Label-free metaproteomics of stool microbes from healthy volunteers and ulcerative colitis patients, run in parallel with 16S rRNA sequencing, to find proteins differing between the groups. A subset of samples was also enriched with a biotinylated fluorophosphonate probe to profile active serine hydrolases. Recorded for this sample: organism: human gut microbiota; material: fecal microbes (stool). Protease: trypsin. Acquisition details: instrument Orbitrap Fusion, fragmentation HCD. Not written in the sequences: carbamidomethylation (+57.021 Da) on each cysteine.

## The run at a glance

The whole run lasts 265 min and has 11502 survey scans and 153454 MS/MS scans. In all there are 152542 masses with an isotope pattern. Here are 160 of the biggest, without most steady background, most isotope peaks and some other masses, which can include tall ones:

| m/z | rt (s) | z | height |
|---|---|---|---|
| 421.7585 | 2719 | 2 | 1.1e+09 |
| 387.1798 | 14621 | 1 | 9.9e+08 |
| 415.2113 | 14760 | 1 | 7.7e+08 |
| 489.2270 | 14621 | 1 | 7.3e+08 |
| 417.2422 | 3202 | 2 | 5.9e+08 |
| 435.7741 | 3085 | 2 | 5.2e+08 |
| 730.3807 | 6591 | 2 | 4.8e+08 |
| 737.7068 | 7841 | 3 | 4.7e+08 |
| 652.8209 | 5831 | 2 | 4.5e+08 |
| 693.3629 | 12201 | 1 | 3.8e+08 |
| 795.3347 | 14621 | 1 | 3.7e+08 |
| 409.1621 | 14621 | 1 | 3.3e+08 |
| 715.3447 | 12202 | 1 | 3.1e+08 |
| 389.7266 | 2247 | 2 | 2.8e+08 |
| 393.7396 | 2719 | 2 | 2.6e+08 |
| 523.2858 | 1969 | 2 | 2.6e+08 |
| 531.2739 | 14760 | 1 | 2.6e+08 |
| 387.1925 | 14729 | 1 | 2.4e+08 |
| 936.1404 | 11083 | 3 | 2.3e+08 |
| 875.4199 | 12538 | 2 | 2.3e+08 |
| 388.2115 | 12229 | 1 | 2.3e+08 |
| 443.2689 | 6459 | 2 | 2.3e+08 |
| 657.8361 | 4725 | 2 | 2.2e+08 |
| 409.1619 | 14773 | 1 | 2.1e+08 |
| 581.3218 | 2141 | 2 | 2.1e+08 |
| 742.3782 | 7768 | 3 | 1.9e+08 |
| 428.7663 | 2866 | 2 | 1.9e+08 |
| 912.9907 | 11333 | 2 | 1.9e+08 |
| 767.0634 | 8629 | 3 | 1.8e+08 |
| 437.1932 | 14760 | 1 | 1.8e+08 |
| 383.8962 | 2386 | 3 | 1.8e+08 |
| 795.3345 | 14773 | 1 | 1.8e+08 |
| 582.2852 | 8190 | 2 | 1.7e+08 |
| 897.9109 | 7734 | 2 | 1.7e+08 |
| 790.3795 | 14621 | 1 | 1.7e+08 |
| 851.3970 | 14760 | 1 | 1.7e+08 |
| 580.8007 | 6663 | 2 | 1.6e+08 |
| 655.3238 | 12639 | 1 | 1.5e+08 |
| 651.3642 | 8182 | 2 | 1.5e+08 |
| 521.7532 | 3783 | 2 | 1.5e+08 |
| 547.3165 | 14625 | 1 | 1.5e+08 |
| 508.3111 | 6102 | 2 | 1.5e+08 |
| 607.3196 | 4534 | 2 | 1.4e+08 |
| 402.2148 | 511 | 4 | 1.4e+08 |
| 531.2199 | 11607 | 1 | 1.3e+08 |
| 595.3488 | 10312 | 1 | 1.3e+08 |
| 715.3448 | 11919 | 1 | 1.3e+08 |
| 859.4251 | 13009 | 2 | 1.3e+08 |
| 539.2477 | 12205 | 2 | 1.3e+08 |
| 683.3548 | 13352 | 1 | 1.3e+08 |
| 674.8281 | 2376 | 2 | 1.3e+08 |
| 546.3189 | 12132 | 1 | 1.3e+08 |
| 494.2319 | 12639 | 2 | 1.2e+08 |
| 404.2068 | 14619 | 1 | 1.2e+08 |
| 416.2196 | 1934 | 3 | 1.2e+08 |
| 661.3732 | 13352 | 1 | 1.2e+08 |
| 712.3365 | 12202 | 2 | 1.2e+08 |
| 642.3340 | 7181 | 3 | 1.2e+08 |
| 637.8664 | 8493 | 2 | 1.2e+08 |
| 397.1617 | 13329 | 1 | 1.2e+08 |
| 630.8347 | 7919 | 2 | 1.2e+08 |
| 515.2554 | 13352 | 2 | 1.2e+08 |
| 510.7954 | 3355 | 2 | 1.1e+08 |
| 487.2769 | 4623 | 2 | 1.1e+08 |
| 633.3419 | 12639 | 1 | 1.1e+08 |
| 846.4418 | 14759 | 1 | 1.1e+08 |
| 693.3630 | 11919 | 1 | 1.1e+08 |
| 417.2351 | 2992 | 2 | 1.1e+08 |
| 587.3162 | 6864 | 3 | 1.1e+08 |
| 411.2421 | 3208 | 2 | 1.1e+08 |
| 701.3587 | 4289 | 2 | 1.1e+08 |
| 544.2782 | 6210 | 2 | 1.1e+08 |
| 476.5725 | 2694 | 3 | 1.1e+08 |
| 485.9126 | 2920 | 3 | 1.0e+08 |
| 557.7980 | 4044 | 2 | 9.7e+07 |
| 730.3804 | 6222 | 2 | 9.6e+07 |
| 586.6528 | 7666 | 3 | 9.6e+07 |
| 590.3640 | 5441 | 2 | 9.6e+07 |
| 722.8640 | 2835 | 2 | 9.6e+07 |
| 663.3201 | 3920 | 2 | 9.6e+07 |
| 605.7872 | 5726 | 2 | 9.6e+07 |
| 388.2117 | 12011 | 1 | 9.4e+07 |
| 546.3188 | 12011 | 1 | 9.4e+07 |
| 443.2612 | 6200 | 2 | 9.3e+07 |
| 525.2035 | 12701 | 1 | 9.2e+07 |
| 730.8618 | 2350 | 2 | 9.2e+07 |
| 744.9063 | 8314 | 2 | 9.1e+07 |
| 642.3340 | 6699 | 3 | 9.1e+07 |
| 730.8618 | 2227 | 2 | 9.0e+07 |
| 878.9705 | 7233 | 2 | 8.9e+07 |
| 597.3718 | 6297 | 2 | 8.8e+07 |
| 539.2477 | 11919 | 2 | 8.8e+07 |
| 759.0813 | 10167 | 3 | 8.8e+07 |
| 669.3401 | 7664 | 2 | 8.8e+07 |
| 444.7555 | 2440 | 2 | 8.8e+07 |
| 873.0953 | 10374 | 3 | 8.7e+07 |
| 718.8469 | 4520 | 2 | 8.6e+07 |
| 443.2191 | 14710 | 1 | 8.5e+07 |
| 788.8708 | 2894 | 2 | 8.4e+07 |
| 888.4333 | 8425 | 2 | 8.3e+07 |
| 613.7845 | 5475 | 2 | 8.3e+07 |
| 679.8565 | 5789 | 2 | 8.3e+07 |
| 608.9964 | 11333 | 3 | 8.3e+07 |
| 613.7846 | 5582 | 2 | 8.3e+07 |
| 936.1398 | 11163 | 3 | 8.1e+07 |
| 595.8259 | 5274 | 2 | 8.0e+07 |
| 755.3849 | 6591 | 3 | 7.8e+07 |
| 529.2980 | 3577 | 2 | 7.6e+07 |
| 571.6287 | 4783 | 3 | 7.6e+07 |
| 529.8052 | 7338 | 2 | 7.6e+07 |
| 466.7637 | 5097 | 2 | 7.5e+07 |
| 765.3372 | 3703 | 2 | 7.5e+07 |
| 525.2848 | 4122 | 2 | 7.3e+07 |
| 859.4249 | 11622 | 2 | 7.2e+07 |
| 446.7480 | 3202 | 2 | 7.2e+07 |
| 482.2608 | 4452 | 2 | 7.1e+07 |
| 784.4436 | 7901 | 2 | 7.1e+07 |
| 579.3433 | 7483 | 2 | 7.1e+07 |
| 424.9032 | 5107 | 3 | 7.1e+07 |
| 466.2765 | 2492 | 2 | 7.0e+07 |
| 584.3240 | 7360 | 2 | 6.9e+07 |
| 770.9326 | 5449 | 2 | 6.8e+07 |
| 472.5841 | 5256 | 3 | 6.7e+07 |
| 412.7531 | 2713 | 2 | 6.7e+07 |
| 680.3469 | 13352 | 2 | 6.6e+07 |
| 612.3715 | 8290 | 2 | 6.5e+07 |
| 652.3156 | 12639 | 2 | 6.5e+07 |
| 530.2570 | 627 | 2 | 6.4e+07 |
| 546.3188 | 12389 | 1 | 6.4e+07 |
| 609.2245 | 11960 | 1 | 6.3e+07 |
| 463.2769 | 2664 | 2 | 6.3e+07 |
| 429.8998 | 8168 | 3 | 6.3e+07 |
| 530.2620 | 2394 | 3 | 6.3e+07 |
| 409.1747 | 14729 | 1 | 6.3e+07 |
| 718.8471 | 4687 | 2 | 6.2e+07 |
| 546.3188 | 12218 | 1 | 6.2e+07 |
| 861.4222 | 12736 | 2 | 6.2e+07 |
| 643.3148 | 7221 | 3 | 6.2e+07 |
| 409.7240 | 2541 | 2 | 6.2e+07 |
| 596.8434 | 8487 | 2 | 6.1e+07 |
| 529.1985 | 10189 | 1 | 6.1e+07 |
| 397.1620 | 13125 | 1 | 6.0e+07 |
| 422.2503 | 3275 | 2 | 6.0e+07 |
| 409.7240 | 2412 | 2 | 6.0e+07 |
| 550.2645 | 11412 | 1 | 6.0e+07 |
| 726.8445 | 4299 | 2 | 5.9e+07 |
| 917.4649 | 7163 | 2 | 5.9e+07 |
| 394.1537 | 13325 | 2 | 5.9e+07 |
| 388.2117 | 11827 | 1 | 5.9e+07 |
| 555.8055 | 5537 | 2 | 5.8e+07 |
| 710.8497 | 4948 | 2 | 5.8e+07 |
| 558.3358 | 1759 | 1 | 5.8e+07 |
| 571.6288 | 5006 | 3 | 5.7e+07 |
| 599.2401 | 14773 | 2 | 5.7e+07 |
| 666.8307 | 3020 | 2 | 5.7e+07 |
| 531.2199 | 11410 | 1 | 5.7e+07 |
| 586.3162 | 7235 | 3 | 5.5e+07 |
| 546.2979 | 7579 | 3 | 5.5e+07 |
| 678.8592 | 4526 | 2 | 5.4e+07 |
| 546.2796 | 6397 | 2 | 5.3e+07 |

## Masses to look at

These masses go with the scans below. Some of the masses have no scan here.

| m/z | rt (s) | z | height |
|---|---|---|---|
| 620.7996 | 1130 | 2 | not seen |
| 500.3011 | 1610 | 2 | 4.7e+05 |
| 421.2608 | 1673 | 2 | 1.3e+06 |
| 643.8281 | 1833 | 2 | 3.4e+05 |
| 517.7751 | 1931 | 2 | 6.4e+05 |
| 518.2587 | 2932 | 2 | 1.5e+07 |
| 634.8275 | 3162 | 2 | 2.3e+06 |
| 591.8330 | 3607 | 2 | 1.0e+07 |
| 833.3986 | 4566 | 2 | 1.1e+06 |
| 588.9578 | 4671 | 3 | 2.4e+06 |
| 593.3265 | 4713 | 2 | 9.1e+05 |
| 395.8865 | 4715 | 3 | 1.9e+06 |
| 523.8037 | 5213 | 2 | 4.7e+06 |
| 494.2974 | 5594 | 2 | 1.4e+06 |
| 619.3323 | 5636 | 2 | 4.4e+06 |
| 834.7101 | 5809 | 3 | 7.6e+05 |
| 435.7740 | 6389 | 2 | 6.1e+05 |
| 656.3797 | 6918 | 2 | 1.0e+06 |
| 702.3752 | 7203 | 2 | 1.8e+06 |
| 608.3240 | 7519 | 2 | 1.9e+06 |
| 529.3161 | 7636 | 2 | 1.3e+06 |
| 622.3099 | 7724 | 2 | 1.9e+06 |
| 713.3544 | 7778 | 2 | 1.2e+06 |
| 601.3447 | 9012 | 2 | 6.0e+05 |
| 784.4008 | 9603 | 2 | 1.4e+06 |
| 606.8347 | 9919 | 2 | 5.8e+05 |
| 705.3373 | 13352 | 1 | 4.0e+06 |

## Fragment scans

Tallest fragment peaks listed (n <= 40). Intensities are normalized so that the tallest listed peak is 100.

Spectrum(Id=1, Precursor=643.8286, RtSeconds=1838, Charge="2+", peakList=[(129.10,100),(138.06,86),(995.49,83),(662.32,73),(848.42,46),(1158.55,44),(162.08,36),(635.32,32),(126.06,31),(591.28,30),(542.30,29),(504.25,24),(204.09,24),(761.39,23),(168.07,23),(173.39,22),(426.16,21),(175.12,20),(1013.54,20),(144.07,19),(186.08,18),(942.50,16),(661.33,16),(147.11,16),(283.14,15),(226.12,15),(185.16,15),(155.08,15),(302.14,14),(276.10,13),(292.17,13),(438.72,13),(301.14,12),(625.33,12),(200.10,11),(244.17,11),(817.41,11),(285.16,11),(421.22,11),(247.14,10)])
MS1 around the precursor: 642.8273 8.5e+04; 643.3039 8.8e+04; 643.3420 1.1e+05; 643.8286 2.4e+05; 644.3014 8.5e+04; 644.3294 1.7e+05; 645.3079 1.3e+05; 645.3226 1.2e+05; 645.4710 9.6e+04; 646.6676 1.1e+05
Peptide: KYFSVASGGGTGR (almost certain, 99%)
Fragment matches: 175.12 = y1, 292.17 = b2, 421.22 = b3-H2O, 504.25 = y6, 591.28 = y7, 625.33 = b5, 635.32 = parent-NH3 2+, 662.32 = y8, 761.39 = y9, 848.42 = y10, 995.49 = y11, 1158.55 = y12

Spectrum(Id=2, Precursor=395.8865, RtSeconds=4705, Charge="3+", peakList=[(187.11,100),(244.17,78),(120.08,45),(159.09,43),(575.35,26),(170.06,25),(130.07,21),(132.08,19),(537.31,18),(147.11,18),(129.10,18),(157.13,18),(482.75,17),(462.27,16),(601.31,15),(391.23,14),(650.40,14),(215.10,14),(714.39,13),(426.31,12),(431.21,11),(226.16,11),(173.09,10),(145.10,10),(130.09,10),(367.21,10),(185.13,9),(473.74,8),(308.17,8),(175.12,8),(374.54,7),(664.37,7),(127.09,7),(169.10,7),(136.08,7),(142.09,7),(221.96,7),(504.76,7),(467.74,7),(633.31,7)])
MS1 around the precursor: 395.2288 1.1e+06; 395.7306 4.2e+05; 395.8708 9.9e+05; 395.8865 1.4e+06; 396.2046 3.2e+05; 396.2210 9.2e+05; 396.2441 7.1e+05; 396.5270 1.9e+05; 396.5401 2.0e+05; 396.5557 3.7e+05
Peptide: WTAILGLHM[Oxidation]K (highly likely, 90%)
Fragment matches: 129.10 = y1-H2O, 130.09 = y1-NH3, 147.11 = y1, 159.09 = Imm-W, 367.21 = y3-CH4SO, 431.21 = y3, 537.31 = y5-CH4SO, 601.31 = y5, 650.40 = y6-CH4SO, 714.39 = y6

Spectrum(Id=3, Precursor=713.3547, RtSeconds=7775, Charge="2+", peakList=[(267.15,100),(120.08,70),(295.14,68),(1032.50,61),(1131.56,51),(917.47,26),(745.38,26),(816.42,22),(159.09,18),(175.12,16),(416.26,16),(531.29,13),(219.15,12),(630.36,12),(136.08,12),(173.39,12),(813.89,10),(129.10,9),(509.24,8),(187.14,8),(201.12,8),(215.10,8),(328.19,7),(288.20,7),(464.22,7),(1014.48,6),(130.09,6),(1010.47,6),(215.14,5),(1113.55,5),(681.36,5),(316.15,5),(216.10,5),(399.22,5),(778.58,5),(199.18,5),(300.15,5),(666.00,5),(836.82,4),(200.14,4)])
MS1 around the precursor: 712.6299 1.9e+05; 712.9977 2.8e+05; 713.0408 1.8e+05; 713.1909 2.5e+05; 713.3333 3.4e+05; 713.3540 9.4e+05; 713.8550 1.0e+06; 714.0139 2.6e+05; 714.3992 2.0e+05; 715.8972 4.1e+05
Peptide: FFVDTADVDQIR (almost certain, 99%)
Fragment matches: 120.08 = Imm-F, 175.12 = y1, 215.10 = int VD, 267.15 = a2, 288.20 = y2, 295.14 = b2, 316.15 = int VDT, 416.26 = y3, 509.24 = b4, 531.29 = y4, 630.36 = y5, 745.38 = y6, 816.42 = y7, 917.47 = y8, 1014.48 = y9-H2O, 1032.50 = y9, 1113.55 = y10-H2O, 1131.56 = y10

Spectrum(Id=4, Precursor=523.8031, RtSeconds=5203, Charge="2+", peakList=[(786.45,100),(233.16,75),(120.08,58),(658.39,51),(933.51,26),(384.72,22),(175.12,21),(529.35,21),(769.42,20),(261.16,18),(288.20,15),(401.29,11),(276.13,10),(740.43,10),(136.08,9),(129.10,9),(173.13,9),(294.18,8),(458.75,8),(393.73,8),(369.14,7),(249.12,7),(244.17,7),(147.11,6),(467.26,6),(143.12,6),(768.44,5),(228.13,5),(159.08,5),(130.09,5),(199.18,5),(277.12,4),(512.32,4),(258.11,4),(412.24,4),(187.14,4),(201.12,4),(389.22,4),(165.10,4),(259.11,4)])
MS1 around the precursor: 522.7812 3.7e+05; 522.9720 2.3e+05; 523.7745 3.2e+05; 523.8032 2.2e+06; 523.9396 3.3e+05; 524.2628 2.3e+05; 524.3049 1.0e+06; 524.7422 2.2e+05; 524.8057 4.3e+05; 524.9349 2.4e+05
Peptide: LFQEQILR (almost certain, 99%)
Fragment matches: 120.08 = Imm-F, 175.12 = y1, 233.16 = a2, 258.11 = int QE, 261.16 = b2, 276.13 = int FQ, 288.20 = y2, 384.72 = y6-H2O 2+, 389.22 = b3, 393.73 = y6 2+, 401.29 = y3, 458.75 = y7-NH3 2+, 467.26 = y7 2+, 512.32 = y4-NH3, 529.35 = y4, 658.39 = y5, 768.44 = y6-H2O, 769.42 = y6-NH3, 786.45 = y6, 933.51 = y7

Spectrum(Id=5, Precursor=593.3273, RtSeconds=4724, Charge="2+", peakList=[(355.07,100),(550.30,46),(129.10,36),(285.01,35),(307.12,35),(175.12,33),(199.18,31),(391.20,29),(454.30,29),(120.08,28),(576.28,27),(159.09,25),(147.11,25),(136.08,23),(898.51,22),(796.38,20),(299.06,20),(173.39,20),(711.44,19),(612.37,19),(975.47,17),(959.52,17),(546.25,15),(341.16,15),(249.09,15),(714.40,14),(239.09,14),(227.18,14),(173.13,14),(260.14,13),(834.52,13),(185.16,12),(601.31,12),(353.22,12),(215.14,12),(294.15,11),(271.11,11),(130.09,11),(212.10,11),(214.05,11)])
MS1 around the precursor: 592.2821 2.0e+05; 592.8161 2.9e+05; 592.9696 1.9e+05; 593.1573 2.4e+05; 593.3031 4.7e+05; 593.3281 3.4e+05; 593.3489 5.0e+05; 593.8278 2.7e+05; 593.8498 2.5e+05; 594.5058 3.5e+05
The same neutral mass as scan 2, in a different charge state and at about the same time. Shared peaks include that scan's y1, y5 and y6.
Peptide: WTAILGLHM[Oxidation]K (almost certain, 99%)
Fragment matches: 129.10 = y1-H2O, 130.09 = y1-NH3, 147.11 = y1, 159.09 = Imm-W, 260.14 = a2, 294.15 = y2, 341.16 = b3-H2O, 601.31 = y5, 714.40 = y6, 834.52 = y8-CH4SO, 898.51 = y8

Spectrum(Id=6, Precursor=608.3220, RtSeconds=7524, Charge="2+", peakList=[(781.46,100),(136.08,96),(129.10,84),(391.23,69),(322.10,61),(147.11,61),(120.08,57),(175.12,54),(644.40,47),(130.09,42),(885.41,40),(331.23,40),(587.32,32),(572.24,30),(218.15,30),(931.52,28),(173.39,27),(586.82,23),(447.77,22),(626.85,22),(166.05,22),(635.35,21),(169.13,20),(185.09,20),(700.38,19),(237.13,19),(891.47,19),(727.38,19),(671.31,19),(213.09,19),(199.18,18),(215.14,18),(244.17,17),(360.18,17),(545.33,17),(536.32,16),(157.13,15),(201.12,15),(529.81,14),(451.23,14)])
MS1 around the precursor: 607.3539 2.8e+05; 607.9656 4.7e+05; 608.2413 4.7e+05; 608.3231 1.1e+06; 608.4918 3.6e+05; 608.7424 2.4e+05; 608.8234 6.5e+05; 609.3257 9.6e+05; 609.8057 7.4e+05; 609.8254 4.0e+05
Peptide: [Carbamyl]-DYIHVVDLAK (more likely than not, 80%)
Fragment matches: 129.10 = y1-H2O, 130.09 = y1-NH3, 136.08 = Imm-Y, 147.11 = y1, 201.12 = y2-NH3, 218.15 = y2, 237.13 = int HV, 322.10 = b2, 331.23 = y3, 391.23 = y7 2+, 447.77 = y8 2+, 451.23 = int HVVD, 545.33 = y5, 572.24 = b4, 644.40 = y6, 671.31 = b5, 781.46 = y7, 885.41 = b7

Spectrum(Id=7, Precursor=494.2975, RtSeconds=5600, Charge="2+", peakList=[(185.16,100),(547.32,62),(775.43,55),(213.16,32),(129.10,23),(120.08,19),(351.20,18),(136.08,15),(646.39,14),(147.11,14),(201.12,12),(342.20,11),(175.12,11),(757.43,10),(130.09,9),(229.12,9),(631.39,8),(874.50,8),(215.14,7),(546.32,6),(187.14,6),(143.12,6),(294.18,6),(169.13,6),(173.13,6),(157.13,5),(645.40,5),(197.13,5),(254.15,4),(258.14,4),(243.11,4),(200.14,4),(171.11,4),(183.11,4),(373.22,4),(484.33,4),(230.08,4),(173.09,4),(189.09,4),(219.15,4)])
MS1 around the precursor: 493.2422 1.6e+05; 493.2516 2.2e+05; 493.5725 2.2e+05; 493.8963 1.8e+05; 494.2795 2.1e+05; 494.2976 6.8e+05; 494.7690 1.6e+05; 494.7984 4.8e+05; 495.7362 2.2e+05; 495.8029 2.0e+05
Peptide: VIEVPVGFK (almost certain, 99%)
Fragment matches: 120.08 = Imm-F, 129.10 = y1-H2O, 130.09 = y1-NH3, 147.11 = y1, 169.13 = int VP-CO, 185.16 = a2, 197.13 = int VP, 201.12 = int EV-CO, 213.16 = b2, 229.12 = int EV, 254.15 = int PVG, 294.18 = y2, 342.20 = b3, 351.20 = y3, 547.32 = y5, 646.39 = y6, 757.43 = y7-H2O, 775.43 = y7

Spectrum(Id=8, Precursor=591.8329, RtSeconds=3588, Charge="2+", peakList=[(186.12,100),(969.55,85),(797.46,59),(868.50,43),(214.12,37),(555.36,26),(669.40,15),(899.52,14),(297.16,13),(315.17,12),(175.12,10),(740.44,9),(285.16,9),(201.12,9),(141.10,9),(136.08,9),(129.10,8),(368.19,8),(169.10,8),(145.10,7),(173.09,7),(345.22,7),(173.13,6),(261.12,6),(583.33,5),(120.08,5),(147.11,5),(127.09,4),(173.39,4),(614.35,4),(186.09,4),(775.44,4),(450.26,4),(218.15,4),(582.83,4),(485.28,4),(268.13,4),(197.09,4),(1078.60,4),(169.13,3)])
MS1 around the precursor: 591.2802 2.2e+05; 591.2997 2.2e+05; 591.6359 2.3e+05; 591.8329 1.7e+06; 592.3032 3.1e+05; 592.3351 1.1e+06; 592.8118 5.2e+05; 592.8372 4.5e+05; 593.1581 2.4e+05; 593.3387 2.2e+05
Peptide: NVTAGANPIGIR (almost certain, 99%)
Fragment matches: 145.10 = int TA-CO, 173.09 = int TA, 173.13 = int VT-CO, 175.12 = y1, 186.09 = int AN, 186.12 = a2, 197.09 = b2-NH3, 201.12 = int VT, 214.12 = b2, 297.16 = b3-H2O, 315.17 = b3, 345.22 = y3, 368.19 = b4-H2O, 485.28 = y10 2+, 555.36 = y5, 582.83 = parent-H2O 2+, 583.33 = parent-H2O 2+ isotope, 669.40 = y6, 740.44 = y7, 797.46 = y8, 868.50 = y9, 969.55 = y10

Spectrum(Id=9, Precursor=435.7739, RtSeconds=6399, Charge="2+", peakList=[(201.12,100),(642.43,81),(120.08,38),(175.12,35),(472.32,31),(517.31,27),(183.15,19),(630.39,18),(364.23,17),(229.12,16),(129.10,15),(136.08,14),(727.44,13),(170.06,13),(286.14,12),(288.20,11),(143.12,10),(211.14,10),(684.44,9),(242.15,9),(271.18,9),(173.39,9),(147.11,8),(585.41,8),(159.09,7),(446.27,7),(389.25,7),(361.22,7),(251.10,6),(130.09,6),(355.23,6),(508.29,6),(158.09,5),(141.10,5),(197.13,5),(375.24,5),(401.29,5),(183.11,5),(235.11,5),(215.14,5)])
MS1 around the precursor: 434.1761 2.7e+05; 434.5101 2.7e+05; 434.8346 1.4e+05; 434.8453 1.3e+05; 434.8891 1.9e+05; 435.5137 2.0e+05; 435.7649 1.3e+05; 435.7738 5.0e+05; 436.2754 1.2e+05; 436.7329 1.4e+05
Peptide: DIGIAIIR (highly likely, 95%)
Fragment matches: 158.09 = y1-NH3, 175.12 = y1, 201.12 = a2, 229.12 = b2, 242.15 = int GIA, 271.18 = y2-NH3, 286.14 = b3, 288.20 = y2, 355.23 = int IGIA, 401.29 = y3, 472.32 = y4, 585.41 = y5, 642.43 = y6

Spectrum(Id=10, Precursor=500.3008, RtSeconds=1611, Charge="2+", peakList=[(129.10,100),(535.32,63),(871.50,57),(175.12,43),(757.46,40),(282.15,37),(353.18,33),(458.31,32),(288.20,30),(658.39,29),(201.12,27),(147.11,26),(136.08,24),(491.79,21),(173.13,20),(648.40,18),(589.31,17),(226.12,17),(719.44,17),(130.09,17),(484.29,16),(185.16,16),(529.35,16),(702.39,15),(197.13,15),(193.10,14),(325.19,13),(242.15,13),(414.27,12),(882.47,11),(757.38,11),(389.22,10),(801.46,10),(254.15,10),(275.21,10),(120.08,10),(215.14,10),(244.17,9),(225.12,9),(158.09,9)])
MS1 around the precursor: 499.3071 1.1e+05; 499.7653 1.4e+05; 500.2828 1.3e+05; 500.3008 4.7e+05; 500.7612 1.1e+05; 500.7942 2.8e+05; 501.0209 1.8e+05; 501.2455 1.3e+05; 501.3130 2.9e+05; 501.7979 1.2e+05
Peptide: KNVEALGLR (almost certain, 99%)
Fragment matches: 158.09 = y1-NH3, 175.12 = y1, 226.12 = b2-NH3, 242.15 = int ALG, 288.20 = y2, 325.19 = b3-NH3, 458.31 = y4, 491.79 = parent-NH3 2+, 529.35 = y5, 658.39 = y6, 757.46 = y7, 871.50 = y8

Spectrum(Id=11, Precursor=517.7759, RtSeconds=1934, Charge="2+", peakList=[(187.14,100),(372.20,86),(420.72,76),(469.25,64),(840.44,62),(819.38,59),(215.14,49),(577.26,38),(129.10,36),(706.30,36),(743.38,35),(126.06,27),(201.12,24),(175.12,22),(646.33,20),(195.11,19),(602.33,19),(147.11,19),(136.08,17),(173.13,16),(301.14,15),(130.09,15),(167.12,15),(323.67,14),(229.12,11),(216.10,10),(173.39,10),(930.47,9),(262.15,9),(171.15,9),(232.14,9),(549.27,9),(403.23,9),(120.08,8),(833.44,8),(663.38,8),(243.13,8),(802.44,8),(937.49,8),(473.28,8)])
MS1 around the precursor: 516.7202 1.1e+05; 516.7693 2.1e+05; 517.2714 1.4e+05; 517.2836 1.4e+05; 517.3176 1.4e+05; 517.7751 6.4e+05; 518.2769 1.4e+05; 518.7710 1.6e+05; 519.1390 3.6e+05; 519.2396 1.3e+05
Peptide: PPPPPYGPGR (almost certain, 99%)
Fragment matches: 136.08 = Imm-Y, 167.12 = a2, 175.12 = y1, 195.11 = b2, 232.14 = y2, 323.67 = y6 2+, 372.20 = y7 2+, 420.72 = y8 2+, 469.25 = y9 2+, 549.27 = y5, 646.33 = y6, 743.38 = y7, 840.44 = y8, 937.49 = y9

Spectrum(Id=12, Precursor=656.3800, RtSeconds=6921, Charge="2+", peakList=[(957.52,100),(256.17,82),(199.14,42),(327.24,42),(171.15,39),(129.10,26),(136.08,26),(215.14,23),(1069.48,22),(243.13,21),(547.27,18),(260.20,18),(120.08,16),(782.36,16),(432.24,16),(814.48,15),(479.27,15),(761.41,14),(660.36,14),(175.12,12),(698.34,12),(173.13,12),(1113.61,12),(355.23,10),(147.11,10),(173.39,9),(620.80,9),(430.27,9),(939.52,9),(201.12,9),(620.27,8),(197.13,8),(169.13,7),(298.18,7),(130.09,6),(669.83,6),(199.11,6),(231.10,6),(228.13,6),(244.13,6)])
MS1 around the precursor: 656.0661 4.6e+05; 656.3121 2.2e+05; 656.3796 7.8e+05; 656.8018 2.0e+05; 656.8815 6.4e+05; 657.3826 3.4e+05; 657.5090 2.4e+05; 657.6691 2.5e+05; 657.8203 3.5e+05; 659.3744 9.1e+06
Peptide: VVGVPVTLN[Deamidated]GDLK (about even, 50%); else VVGVPVTIN[Deamidated]GDLK (about even, 50%)
Fragment matches (first sequence): 129.10 = y1-H2O, 130.09 = y1-NH3, 147.11 = y1, 169.13 = int VP-CO, 171.15 = a2, 173.13 = int VT-CO, 197.13 = int VP, 199.14 = b2, 201.12 = int VT, 215.14 = int TL, 256.17 = b3, 260.20 = y2, 298.18 = int PVT, 327.24 = a4, 355.23 = b4, 432.24 = y4, 479.27 = y9 2+, 547.27 = y5, 761.41 = y7, 939.52 = y9-H2O, 957.52 = y9, 1113.61 = y11

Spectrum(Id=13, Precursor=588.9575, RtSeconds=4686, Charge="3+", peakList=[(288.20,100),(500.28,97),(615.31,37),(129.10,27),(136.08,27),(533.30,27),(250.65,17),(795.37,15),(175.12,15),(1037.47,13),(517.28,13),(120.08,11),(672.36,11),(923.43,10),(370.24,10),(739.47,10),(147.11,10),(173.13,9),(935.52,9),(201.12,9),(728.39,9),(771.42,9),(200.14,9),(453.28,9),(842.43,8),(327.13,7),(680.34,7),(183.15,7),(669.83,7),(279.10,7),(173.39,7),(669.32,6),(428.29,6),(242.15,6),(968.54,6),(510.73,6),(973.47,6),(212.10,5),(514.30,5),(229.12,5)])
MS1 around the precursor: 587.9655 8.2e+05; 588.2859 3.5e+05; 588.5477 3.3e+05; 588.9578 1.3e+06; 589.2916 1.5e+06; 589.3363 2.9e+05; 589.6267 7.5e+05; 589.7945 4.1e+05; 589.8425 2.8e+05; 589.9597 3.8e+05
Peptide: KAGIM[Oxidation]YDENLNPDIR (almost certain, 99%)
Fragment matches: 120.08 = b3-H2O 2+, 136.08 = Imm-Y, 175.12 = y1, 200.14 = b2, 201.12 = int DI-CO, 212.10 = int NP, 229.12 = int DI, 242.15 = int AGI, 250.65 = y4 2+, 279.10 = int YD, 288.20 = y2, 327.13 = int NPD, 370.24 = b4, 453.28 = b5-CH4SO, 500.28 = y4, 510.73 = b9-H2O 2+, 517.28 = b5, 680.34 = b6, 795.37 = b7

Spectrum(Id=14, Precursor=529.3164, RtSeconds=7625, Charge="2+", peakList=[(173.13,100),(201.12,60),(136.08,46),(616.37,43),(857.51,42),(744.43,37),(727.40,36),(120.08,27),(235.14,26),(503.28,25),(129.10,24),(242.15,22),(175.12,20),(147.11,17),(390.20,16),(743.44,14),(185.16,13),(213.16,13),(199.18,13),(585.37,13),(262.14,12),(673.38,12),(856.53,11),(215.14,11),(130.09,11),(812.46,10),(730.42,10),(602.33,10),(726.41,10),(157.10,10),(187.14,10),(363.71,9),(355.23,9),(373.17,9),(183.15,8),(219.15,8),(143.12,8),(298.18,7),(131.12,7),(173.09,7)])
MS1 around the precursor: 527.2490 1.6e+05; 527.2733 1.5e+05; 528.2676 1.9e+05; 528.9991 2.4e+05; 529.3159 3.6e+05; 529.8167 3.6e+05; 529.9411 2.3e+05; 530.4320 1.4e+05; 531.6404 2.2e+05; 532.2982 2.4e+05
Peptide: SLIQLLQDK (almost certain, 99%)
Fragment matches: 129.10 = y1-H2O, 130.09 = y1-NH3, 147.11 = y1, 173.13 = a2, 201.12 = b2, 242.15 = int IQ, 262.14 = y2, 355.23 = int LIQ, 363.71 = y6-H2O 2+, 373.17 = y3-NH3, 390.20 = y3, 503.28 = y4, 616.37 = y5, 726.41 = y6-H2O, 727.40 = y6-NH3, 744.43 = y6, 857.51 = y7

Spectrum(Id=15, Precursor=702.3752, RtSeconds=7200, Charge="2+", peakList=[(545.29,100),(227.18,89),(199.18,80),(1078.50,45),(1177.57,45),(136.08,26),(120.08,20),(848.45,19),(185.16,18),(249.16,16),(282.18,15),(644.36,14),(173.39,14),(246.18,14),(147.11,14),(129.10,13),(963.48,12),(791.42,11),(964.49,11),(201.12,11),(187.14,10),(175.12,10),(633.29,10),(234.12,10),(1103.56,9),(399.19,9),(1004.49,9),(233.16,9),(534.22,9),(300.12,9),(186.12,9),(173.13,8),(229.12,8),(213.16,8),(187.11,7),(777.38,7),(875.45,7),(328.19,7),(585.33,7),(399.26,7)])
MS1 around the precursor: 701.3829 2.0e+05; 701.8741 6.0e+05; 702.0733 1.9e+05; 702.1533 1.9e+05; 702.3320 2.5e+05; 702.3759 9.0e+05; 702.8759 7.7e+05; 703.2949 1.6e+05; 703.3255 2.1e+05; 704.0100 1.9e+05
Peptide: ILVDDGFVPSDVK (almost certain, 99%)
Fragment matches: 120.08 = Imm-F, 129.10 = y1-H2O, 147.11 = y1, 185.16 = int LV-CO, 199.18 = a2, 213.16 = int LV, 227.18 = b2, 246.18 = y2, 300.12 = int PSD, 328.19 = int LVD, 399.19 = int VPSD, 545.29 = y5, 644.36 = y6, 791.42 = y7, 848.45 = y8, 963.48 = y9, 1078.50 = y10, 1177.57 = y11

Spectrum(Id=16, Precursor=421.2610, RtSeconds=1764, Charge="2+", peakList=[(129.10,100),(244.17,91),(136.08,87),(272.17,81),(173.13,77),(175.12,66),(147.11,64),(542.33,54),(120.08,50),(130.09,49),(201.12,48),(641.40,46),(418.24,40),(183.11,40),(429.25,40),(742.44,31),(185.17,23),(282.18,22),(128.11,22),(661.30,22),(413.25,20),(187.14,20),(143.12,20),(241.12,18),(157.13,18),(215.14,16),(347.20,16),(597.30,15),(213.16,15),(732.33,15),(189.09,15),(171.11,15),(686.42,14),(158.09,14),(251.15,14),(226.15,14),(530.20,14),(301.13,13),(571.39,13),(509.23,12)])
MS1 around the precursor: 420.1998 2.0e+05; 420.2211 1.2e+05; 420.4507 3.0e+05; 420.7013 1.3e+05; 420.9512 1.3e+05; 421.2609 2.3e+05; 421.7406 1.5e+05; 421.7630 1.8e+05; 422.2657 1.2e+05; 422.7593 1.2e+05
Peptide: VTVLGQPK (almost certain, 98%)
Fragment matches: 129.10 = y1-H2O, 130.09 = y1-NH3, 143.12 = int LG-CO, 147.11 = y1, 171.11 = int LG, 173.13 = a2, 183.11 = b2-H2O, 185.17 = int VL-CO, 201.12 = b2, 213.16 = int VL, 226.15 = y2-H2O, 244.17 = y2, 282.18 = b3-H2O, 429.25 = y4, 542.33 = y5, 641.40 = y6, 742.44 = y7

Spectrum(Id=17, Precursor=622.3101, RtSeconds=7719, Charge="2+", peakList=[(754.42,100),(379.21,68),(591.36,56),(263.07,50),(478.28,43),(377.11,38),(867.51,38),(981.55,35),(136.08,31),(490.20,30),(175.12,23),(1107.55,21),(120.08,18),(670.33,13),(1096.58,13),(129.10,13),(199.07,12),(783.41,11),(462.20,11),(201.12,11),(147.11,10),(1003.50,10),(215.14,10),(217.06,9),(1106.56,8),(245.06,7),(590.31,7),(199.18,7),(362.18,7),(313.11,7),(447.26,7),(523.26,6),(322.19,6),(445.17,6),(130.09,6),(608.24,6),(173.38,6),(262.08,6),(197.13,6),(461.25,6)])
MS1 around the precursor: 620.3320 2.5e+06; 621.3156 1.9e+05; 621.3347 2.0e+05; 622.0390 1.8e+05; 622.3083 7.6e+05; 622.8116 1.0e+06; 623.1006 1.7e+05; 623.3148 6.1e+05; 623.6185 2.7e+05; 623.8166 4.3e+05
Peptide: M[Oxidation]DNLYLVGFR (almost certain, 99%)
Fragment matches: 120.08 = Imm-F, 136.08 = Imm-Y, 175.12 = y1, 199.07 = b2-CH4SO, 245.06 = b2-H2O, 263.07 = b2, 313.11 = b3-CH4SO, 322.19 = y2, 362.18 = y3-NH3, 377.11 = b3, 379.21 = y3, 461.25 = y4-NH3, 462.20 = a4, 478.28 = y4, 490.20 = b4, 590.31 = parent-CH4SO 2+, 591.36 = y5, 754.42 = y6, 867.51 = y7, 981.55 = y8, 1096.58 = y9

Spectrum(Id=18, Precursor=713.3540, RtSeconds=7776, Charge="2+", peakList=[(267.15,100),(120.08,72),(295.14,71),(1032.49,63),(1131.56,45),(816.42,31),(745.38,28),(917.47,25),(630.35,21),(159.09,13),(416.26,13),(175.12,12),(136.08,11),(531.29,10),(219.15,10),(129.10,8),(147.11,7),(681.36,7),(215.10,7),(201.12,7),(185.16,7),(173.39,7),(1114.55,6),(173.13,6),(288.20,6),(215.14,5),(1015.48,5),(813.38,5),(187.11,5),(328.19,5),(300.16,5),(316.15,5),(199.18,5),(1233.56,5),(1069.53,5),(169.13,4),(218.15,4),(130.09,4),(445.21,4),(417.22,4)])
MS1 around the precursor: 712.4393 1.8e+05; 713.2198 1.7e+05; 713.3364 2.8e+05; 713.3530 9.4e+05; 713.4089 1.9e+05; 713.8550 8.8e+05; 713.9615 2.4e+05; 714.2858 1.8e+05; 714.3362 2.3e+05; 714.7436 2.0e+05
The same precursor as scan 3 and at about the same time. Shared peaks include that scan's y3, y4, y5, y6, y7, y8, y9 and y10.
Peptide: FFVDTADVDQIR (almost certain, 99%)
Fragment matches: 120.08 = Imm-F, 175.12 = y1, 187.11 = int VD-CO, 215.10 = int VD, 267.15 = a2, 288.20 = y2, 295.14 = b2, 316.15 = int VDT, 416.26 = y3, 531.29 = y4, 630.35 = y5, 745.38 = y6, 816.42 = y7, 917.47 = y8, 1032.49 = y9, 1131.56 = y10

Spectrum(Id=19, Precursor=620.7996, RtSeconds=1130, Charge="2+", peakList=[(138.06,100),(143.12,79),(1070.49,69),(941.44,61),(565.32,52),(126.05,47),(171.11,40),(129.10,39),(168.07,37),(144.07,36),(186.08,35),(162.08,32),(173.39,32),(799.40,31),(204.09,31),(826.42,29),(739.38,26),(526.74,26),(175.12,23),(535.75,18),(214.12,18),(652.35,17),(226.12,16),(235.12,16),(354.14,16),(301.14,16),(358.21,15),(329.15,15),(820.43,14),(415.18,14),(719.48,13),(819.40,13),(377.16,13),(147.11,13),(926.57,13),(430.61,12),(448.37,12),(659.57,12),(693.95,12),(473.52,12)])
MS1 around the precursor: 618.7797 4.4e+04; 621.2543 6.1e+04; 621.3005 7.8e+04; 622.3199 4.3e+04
Peptide: AVEDSSSPHGVR (almost certain, 99%)
Fragment matches: 143.12 = a2, 171.11 = b2, 175.12 = y1, 235.12 = int PH, 415.18 = b4, 526.74 = y10-H2O 2+, 535.75 = y10 2+, 565.32 = y5, 652.35 = y6, 739.38 = y7, 826.42 = y8, 941.44 = y9, 1070.49 = y10

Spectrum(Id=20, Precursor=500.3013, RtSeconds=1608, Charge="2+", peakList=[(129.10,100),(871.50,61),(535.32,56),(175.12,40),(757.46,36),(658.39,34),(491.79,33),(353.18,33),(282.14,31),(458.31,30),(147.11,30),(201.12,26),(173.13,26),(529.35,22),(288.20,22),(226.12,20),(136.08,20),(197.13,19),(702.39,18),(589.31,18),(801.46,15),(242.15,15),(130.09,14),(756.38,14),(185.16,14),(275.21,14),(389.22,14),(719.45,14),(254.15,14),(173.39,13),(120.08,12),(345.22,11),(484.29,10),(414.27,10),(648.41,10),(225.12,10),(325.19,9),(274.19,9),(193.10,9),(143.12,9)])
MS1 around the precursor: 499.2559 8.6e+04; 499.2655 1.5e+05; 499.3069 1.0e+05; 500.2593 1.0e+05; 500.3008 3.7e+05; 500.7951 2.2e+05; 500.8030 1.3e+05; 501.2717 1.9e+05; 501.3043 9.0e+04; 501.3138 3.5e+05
Same precursor as scan 10 and at about the same time. The peaks in common include scan 10's y1, y2, y4, y5, y6, y7 and y8.
Peptide: KNVEALGLR (almost certain, 99%)
Fragment matches: 175.12 = y1, 226.12 = b2-NH3, 242.15 = int ALG, 288.20 = y2, 325.19 = b3-NH3, 345.22 = y3, 458.31 = y4, 491.79 = parent-NH3 2+, 529.35 = y5, 658.39 = y6, 757.46 = y7, 871.50 = y8

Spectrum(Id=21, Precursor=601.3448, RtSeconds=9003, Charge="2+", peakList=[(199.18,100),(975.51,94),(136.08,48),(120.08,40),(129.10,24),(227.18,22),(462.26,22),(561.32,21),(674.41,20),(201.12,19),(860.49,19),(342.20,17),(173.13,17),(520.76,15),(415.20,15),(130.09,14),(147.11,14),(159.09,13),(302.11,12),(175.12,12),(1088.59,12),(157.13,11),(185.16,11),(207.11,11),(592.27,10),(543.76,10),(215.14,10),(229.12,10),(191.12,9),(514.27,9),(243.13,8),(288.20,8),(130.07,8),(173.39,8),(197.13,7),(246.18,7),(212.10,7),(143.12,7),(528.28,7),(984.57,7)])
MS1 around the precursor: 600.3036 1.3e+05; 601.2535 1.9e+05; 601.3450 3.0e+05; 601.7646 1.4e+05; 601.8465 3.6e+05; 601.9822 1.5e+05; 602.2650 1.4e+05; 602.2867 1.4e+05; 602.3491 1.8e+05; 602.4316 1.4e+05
Peptide: IIDWLVSEVK (almost certain, 99%)
Fragment matches: 129.10 = y1-H2O, 130.09 = y1-NH3, 147.11 = y1, 159.09 = Imm-W, 199.18 = a2, 201.12 = int ID-CO, 227.18 = b2, 229.12 = int ID, 246.18 = y2, 302.11 = int DW, 342.20 = b3, 415.20 = int IDW, 462.26 = y4, 514.27 = int DWLV, 528.28 = b4, 561.32 = y5, 674.41 = y6, 860.49 = y7, 975.51 = y8, 1088.59 = y9

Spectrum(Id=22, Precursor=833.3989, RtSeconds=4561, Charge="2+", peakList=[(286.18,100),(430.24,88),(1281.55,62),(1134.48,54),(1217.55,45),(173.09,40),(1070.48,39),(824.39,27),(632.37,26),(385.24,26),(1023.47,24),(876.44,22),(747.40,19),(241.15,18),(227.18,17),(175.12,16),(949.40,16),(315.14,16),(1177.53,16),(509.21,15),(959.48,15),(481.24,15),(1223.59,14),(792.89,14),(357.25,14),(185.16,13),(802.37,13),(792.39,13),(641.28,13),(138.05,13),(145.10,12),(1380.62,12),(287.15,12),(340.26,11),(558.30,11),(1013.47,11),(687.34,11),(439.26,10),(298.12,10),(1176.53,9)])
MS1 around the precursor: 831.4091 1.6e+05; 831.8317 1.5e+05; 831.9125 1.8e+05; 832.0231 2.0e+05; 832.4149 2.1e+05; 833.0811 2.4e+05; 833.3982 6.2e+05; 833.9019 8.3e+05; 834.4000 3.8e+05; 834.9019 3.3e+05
Peptide: TALVFGQM[Oxidation]DEQPGTR (almost certain, 99%)
Fragment matches: 145.10 = a2, 173.09 = b2, 175.12 = y1, 286.18 = b3, 357.25 = a4, 385.24 = b4, 430.24 = y4, 558.30 = y5, 641.28 = y11 2+, 687.34 = y6, 802.37 = y7, 824.39 = parent-H2O 2+, 949.40 = y8, 1070.48 = y10-CH4SO, 1134.48 = y10, 1217.55 = y11-CH4SO, 1281.55 = y11, 1380.62 = y12

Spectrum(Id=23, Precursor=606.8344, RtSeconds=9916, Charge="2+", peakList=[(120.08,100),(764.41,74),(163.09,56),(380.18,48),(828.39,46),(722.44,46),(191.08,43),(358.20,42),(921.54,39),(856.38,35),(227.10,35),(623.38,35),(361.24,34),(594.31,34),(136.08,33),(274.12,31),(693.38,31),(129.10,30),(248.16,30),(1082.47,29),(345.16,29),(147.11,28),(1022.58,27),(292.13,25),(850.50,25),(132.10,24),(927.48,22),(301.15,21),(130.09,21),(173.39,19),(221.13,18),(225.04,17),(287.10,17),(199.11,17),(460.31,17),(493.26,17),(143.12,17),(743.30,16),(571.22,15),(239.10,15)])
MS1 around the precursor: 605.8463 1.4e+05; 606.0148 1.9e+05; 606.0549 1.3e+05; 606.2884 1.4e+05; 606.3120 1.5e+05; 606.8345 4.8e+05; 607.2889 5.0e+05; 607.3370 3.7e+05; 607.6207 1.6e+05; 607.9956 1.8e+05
Peptide: [Carbamyl]-FTAQVYVLTK (highly likely, 85%)
Fragment matches: 120.08 = Imm-F, 129.10 = y1-H2O, 130.09 = y1-NH3, 136.08 = Imm-Y, 147.11 = y1, 163.09 = a1, 191.08 = b1, 248.16 = y2, 274.12 = b2-H2O, 292.13 = b2, 301.15 = int TAQ, 345.16 = b3-H2O, 361.24 = y3, 460.31 = y4, 623.38 = y5, 722.44 = y6, 850.50 = y7, 921.54 = y8, 1022.58 = y9

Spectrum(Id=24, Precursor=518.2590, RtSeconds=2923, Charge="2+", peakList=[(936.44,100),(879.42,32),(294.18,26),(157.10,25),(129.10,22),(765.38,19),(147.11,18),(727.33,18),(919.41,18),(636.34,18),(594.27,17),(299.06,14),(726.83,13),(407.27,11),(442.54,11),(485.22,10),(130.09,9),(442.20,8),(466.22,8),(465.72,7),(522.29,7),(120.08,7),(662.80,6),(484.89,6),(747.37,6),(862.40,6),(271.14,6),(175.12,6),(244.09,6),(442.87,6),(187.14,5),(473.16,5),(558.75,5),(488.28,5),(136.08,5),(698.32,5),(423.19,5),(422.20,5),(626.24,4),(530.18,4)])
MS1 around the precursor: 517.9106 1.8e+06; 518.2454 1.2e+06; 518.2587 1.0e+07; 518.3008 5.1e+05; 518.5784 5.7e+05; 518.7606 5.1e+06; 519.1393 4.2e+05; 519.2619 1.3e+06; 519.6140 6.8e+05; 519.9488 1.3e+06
Peptide: VGNENDIFK (almost certain, 99%)
Fragment matches: 120.08 = Imm-F, 129.10 = a2, 130.09 = y1-NH3, 147.11 = y1, 157.10 = b2, 244.09 = int NE, 271.14 = b3, 294.18 = y2, 407.27 = y3, 473.16 = int NEND, 522.29 = y4, 636.34 = y5, 747.37 = y6-H2O, 765.38 = y6, 862.40 = y7-NH3, 879.42 = y7, 919.41 = y8-NH3, 936.44 = y8

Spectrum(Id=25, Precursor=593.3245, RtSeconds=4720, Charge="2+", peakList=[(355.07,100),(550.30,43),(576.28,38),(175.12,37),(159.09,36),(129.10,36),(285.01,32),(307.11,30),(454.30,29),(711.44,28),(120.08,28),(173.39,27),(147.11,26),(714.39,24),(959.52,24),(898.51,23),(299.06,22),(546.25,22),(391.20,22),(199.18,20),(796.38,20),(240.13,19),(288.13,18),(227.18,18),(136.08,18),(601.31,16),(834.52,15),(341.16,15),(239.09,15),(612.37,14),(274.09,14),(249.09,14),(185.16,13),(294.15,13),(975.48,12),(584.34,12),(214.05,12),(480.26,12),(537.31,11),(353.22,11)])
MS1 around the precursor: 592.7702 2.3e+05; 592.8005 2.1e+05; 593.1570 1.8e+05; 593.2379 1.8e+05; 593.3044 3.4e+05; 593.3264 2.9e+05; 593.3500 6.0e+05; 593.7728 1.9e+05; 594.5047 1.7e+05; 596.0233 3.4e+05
Same neutral mass as scan 2, in a different charge state and at about the same time. Shared peaks include that scan's y1, y5 and y6.
Peptide: WTAILGLHM[Oxidation]K (almost certain, 99%)
Fragment matches: 129.10 = y1-H2O, 147.11 = y1, 159.09 = Imm-W, 288.13 = b2, 294.15 = y2, 341.16 = b3-H2O, 537.31 = y5-CH4SO, 601.31 = y5, 714.39 = y6, 834.52 = y8-CH4SO, 898.51 = y8

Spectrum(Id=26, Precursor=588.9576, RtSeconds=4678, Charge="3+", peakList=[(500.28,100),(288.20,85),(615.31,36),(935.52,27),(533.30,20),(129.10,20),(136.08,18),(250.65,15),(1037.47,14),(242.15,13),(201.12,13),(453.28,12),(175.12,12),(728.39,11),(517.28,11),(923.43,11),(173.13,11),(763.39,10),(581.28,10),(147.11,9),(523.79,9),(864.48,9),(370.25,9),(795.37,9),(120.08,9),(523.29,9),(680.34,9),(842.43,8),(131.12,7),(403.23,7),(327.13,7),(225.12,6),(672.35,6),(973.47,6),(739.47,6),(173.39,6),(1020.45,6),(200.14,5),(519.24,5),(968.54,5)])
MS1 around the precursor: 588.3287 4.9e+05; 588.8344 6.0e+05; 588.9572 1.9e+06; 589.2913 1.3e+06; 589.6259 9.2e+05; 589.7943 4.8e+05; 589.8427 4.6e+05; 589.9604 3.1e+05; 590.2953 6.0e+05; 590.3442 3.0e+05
The same precursor as scan 13 and at about the same time. Recurring here: scan 13's b4, b5, b6, b7, y1, y2, y4 and y4 2+.
Peptide: KAGIM[Oxidation]YDENLNPDIR (almost certain, 99%)
Fragment matches: 120.08 = b3-H2O 2+, 136.08 = Imm-Y, 175.12 = y1, 200.14 = b2, 242.15 = int AGI, 250.65 = y4 2+, 288.20 = y2, 327.13 = int NPD, 370.25 = b4, 403.23 = y3, 453.28 = b5-CH4SO, 500.28 = y4, 517.28 = b5, 680.34 = b6, 795.37 = b7, 1020.45 = b9-H2O

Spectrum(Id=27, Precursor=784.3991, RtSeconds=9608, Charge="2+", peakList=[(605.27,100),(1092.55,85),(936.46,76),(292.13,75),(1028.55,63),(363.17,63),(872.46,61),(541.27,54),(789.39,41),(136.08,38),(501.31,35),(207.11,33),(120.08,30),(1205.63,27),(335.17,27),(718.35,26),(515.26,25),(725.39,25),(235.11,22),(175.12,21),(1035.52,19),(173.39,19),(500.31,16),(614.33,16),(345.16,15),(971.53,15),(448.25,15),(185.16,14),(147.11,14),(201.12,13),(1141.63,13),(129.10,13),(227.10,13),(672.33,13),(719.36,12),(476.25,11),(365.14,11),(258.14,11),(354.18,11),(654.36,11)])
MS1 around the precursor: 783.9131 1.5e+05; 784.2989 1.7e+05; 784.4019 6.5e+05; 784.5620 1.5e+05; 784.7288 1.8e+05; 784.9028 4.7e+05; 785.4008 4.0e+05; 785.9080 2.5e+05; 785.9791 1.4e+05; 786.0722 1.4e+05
Peptide: SFGAIGVFAIPEM[Oxidation]GR (almost certain, 99%)
Fragment matches: 120.08 = Imm-F, 175.12 = y1, 207.11 = a2, 227.10 = int PE, 235.11 = b2, 292.13 = b3, 335.17 = a4, 345.16 = b4-H2O, 363.17 = b4, 448.25 = a5, 476.25 = b5, 515.26 = b6-H2O, 541.27 = y5-CH4SO, 605.27 = y5, 614.33 = b7-H2O, 654.36 = y6-CH4SO, 718.35 = y6, 725.39 = y7-CH4SO, 789.39 = y7, 872.46 = y8-CH4SO, 936.46 = y8, 971.53 = y9-CH4SO, 1028.55 = y10-CH4SO, 1035.52 = y9, 1092.55 = y10, 1141.63 = y11-CH4SO, 1205.63 = y11

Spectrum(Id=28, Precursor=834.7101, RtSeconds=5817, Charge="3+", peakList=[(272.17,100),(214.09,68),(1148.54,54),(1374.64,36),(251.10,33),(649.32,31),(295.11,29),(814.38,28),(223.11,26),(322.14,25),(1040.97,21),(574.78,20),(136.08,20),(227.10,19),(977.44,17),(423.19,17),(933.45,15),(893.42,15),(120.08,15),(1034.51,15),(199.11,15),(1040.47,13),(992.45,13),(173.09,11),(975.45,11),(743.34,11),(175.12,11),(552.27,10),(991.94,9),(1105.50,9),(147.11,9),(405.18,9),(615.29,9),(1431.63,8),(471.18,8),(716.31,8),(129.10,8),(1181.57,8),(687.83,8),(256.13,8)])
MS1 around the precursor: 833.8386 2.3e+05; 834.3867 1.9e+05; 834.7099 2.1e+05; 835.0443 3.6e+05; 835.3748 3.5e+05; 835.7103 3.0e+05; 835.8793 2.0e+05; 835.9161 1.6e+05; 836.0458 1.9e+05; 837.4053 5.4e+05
Peptide: SYATPPPEIDPNDQYAQNNDPR (almost certain, 99%)
Fragment matches: 136.08 = Imm-Y, 173.09 = int AT, 175.12 = y1, 199.11 = int TP, 223.11 = a2, 227.10 = int PE, 251.10 = b2, 272.17 = y2, 322.14 = b3, 405.18 = b4-H2O, 423.19 = b4, 552.27 = int PPEID, 615.29 = y5, 649.32 = int PPPEID, 716.31 = y12 2+, 743.34 = y6, 814.38 = y7, 977.44 = y8, 991.94 = y17 2+, 992.45 = y17 2+ isotope, 1040.47 = y18 2+, 1040.97 = y18 2+ isotope, 1105.50 = y9, 1431.63 = y12

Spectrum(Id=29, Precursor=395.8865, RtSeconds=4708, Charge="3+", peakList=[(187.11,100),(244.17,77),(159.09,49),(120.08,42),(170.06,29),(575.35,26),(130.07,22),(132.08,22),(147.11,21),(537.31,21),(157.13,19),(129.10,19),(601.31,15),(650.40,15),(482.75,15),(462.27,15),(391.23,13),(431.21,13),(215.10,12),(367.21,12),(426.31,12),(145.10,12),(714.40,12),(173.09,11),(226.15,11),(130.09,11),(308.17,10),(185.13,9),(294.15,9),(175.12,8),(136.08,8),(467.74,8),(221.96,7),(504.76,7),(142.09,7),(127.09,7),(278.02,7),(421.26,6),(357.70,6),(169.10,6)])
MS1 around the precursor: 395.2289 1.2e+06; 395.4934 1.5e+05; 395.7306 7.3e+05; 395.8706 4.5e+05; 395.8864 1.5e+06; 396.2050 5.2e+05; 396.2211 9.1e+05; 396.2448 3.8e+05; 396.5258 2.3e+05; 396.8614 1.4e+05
Same precursor as scan 2 and at about the same time. Shared peaks include scan 2's y1, y3, y5 and y6.
Peptide: WTAILGLHM[Oxidation]K (almost certain, 99%)
Fragment matches: 129.10 = y1-H2O, 130.09 = y1-NH3, 147.11 = y1, 159.09 = Imm-W, 294.15 = y2, 357.70 = y6 2+, 367.21 = y3-CH4SO, 431.21 = y3, 537.31 = y5-CH4SO, 601.31 = y5, 650.40 = y6-CH4SO, 714.40 = y6

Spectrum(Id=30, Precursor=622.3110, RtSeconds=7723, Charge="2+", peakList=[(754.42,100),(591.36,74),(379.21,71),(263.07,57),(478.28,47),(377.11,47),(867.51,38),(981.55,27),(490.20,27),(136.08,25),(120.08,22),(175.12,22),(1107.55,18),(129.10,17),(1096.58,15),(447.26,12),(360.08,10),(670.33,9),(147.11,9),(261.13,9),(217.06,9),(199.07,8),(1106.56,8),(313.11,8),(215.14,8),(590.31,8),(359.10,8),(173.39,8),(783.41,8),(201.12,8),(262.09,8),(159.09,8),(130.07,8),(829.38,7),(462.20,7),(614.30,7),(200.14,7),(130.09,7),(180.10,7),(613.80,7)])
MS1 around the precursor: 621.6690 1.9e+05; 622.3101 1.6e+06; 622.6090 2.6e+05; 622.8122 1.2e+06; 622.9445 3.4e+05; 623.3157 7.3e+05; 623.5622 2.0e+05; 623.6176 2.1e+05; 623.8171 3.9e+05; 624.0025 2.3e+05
The same precursor as scan 17 and at about the same time. Recurring here: scan 17's y1, y3, y4, y5, y6, y7, y8 and y9.
Peptide: M[Oxidation]DNLYLVGFR (almost certain, 99%)
Fragment matches: 120.08 = Imm-F, 136.08 = Imm-Y, 175.12 = y1, 199.07 = b2-CH4SO, 263.07 = b2, 313.11 = b3-CH4SO, 359.10 = b3-H2O, 360.08 = b3-NH3, 377.11 = b3, 379.21 = y3, 462.20 = a4, 478.28 = y4, 490.20 = b4, 590.31 = parent-CH4SO 2+, 591.36 = y5, 613.80 = parent-NH3 2+, 614.30 = parent-NH3 2+ isotope, 754.42 = y6, 867.51 = y7, 981.55 = y8, 1096.58 = y9

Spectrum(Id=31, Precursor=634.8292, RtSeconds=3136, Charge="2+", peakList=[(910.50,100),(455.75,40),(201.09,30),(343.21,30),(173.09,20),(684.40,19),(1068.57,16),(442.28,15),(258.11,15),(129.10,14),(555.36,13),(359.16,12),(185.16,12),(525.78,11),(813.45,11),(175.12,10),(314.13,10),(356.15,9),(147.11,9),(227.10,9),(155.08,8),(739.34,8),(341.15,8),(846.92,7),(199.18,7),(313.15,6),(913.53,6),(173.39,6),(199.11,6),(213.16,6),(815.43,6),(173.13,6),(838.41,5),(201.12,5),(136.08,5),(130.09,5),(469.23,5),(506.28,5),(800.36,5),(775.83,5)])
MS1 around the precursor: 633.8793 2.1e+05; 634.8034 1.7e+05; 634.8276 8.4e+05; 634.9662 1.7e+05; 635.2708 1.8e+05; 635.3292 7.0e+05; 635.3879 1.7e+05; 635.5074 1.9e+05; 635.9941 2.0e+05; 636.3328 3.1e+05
Peptide: AEGTPEEIVPAR (almost certain, 99%)
Fragment matches: 173.09 = a2, 175.12 = y1, 185.16 = int IV-CO, 199.11 = int TP, 201.09 = b2, 213.16 = int IV, 227.10 = int PE, 258.11 = b3, 341.15 = b4-H2O, 343.21 = y3, 356.15 = int PEE, 359.16 = b4, 442.28 = y4, 455.75 = y8 2+, 469.23 = int PEEI, 506.28 = y9 2+, 525.78 = y10-H2O 2+, 555.36 = y5, 684.40 = y6, 813.45 = y7, 910.50 = y8, 1068.57 = y10

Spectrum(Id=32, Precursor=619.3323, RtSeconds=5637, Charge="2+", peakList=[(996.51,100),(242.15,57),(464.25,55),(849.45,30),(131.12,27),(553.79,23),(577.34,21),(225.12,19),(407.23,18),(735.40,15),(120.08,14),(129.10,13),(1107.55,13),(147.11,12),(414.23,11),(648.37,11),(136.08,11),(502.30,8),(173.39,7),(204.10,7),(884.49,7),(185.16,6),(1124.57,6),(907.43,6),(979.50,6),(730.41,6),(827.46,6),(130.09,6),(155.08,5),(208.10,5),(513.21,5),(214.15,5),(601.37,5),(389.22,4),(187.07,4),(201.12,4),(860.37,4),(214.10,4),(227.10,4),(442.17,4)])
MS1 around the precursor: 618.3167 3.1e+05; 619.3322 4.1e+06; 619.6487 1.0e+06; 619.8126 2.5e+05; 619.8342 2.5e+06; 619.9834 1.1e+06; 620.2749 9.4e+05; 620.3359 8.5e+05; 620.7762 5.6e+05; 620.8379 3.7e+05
Peptide: IQFNSAIGPYK (almost certain, 99%)
Fragment matches: 120.08 = Imm-F, 129.10 = y1-H2O, 130.09 = y1-NH3, 136.08 = Imm-Y, 147.11 = y1, 155.08 = int GP, 214.15 = a2, 225.12 = b2-NH3, 242.15 = b2, 389.22 = b3, 407.23 = y3, 464.25 = y4, 553.79 = y10-H2O 2+, 577.34 = y5, 648.37 = y6, 735.40 = y7, 849.45 = y8, 996.51 = y9, 1107.55 = y10-NH3, 1124.57 = y10

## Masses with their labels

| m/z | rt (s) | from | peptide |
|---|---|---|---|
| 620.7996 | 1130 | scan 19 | AVEDSSSPHGVR |
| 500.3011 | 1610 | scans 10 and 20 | KNVEALGLR |
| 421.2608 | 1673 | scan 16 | VTVLGQPK |
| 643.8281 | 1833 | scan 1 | KYFSVASGGGTGR |
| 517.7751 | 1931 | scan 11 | PPPPPYGPGR |
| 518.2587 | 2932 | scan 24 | VGNENDIFK |
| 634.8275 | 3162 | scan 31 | AEGTPEEIVPAR |
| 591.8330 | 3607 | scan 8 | NVTAGANPIGIR |
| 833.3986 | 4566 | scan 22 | TALVFGQM[Oxidation]DEQPGTR |
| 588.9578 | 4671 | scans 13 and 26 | KAGIM[Oxidation]YDENLNPDIR |
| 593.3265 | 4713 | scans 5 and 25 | WTAILGLHM[Oxidation]K |
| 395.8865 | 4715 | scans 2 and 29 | WTAILGLHM[Oxidation]K |
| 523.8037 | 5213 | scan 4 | LFQEQILR |
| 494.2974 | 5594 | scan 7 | VIEVPVGFK |
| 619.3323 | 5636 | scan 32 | IQFNSAIGPYK |
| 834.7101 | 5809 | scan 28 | SYATPPPEIDPNDQYAQNNDPR |
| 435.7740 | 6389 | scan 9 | DIGIAIIR |
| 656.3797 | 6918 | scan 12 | VVGVPVTLN[Deamidated]GDLK (I or L uncertain) |
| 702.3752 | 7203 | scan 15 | ILVDDGFVPSDVK |
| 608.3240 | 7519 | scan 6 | [Carbamyl]-DYIHVVDLAK (uncertain) |
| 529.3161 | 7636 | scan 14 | SLIQLLQDK |
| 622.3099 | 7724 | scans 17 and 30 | M[Oxidation]DNLYLVGFR |
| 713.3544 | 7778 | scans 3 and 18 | FFVDTADVDQIR |
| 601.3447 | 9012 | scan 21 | IIDWLVSEVK |
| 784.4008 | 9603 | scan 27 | SFGAIGVFAIPEM[Oxidation]GR |
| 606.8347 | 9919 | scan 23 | [Carbamyl]-FTAQVYVLTK |
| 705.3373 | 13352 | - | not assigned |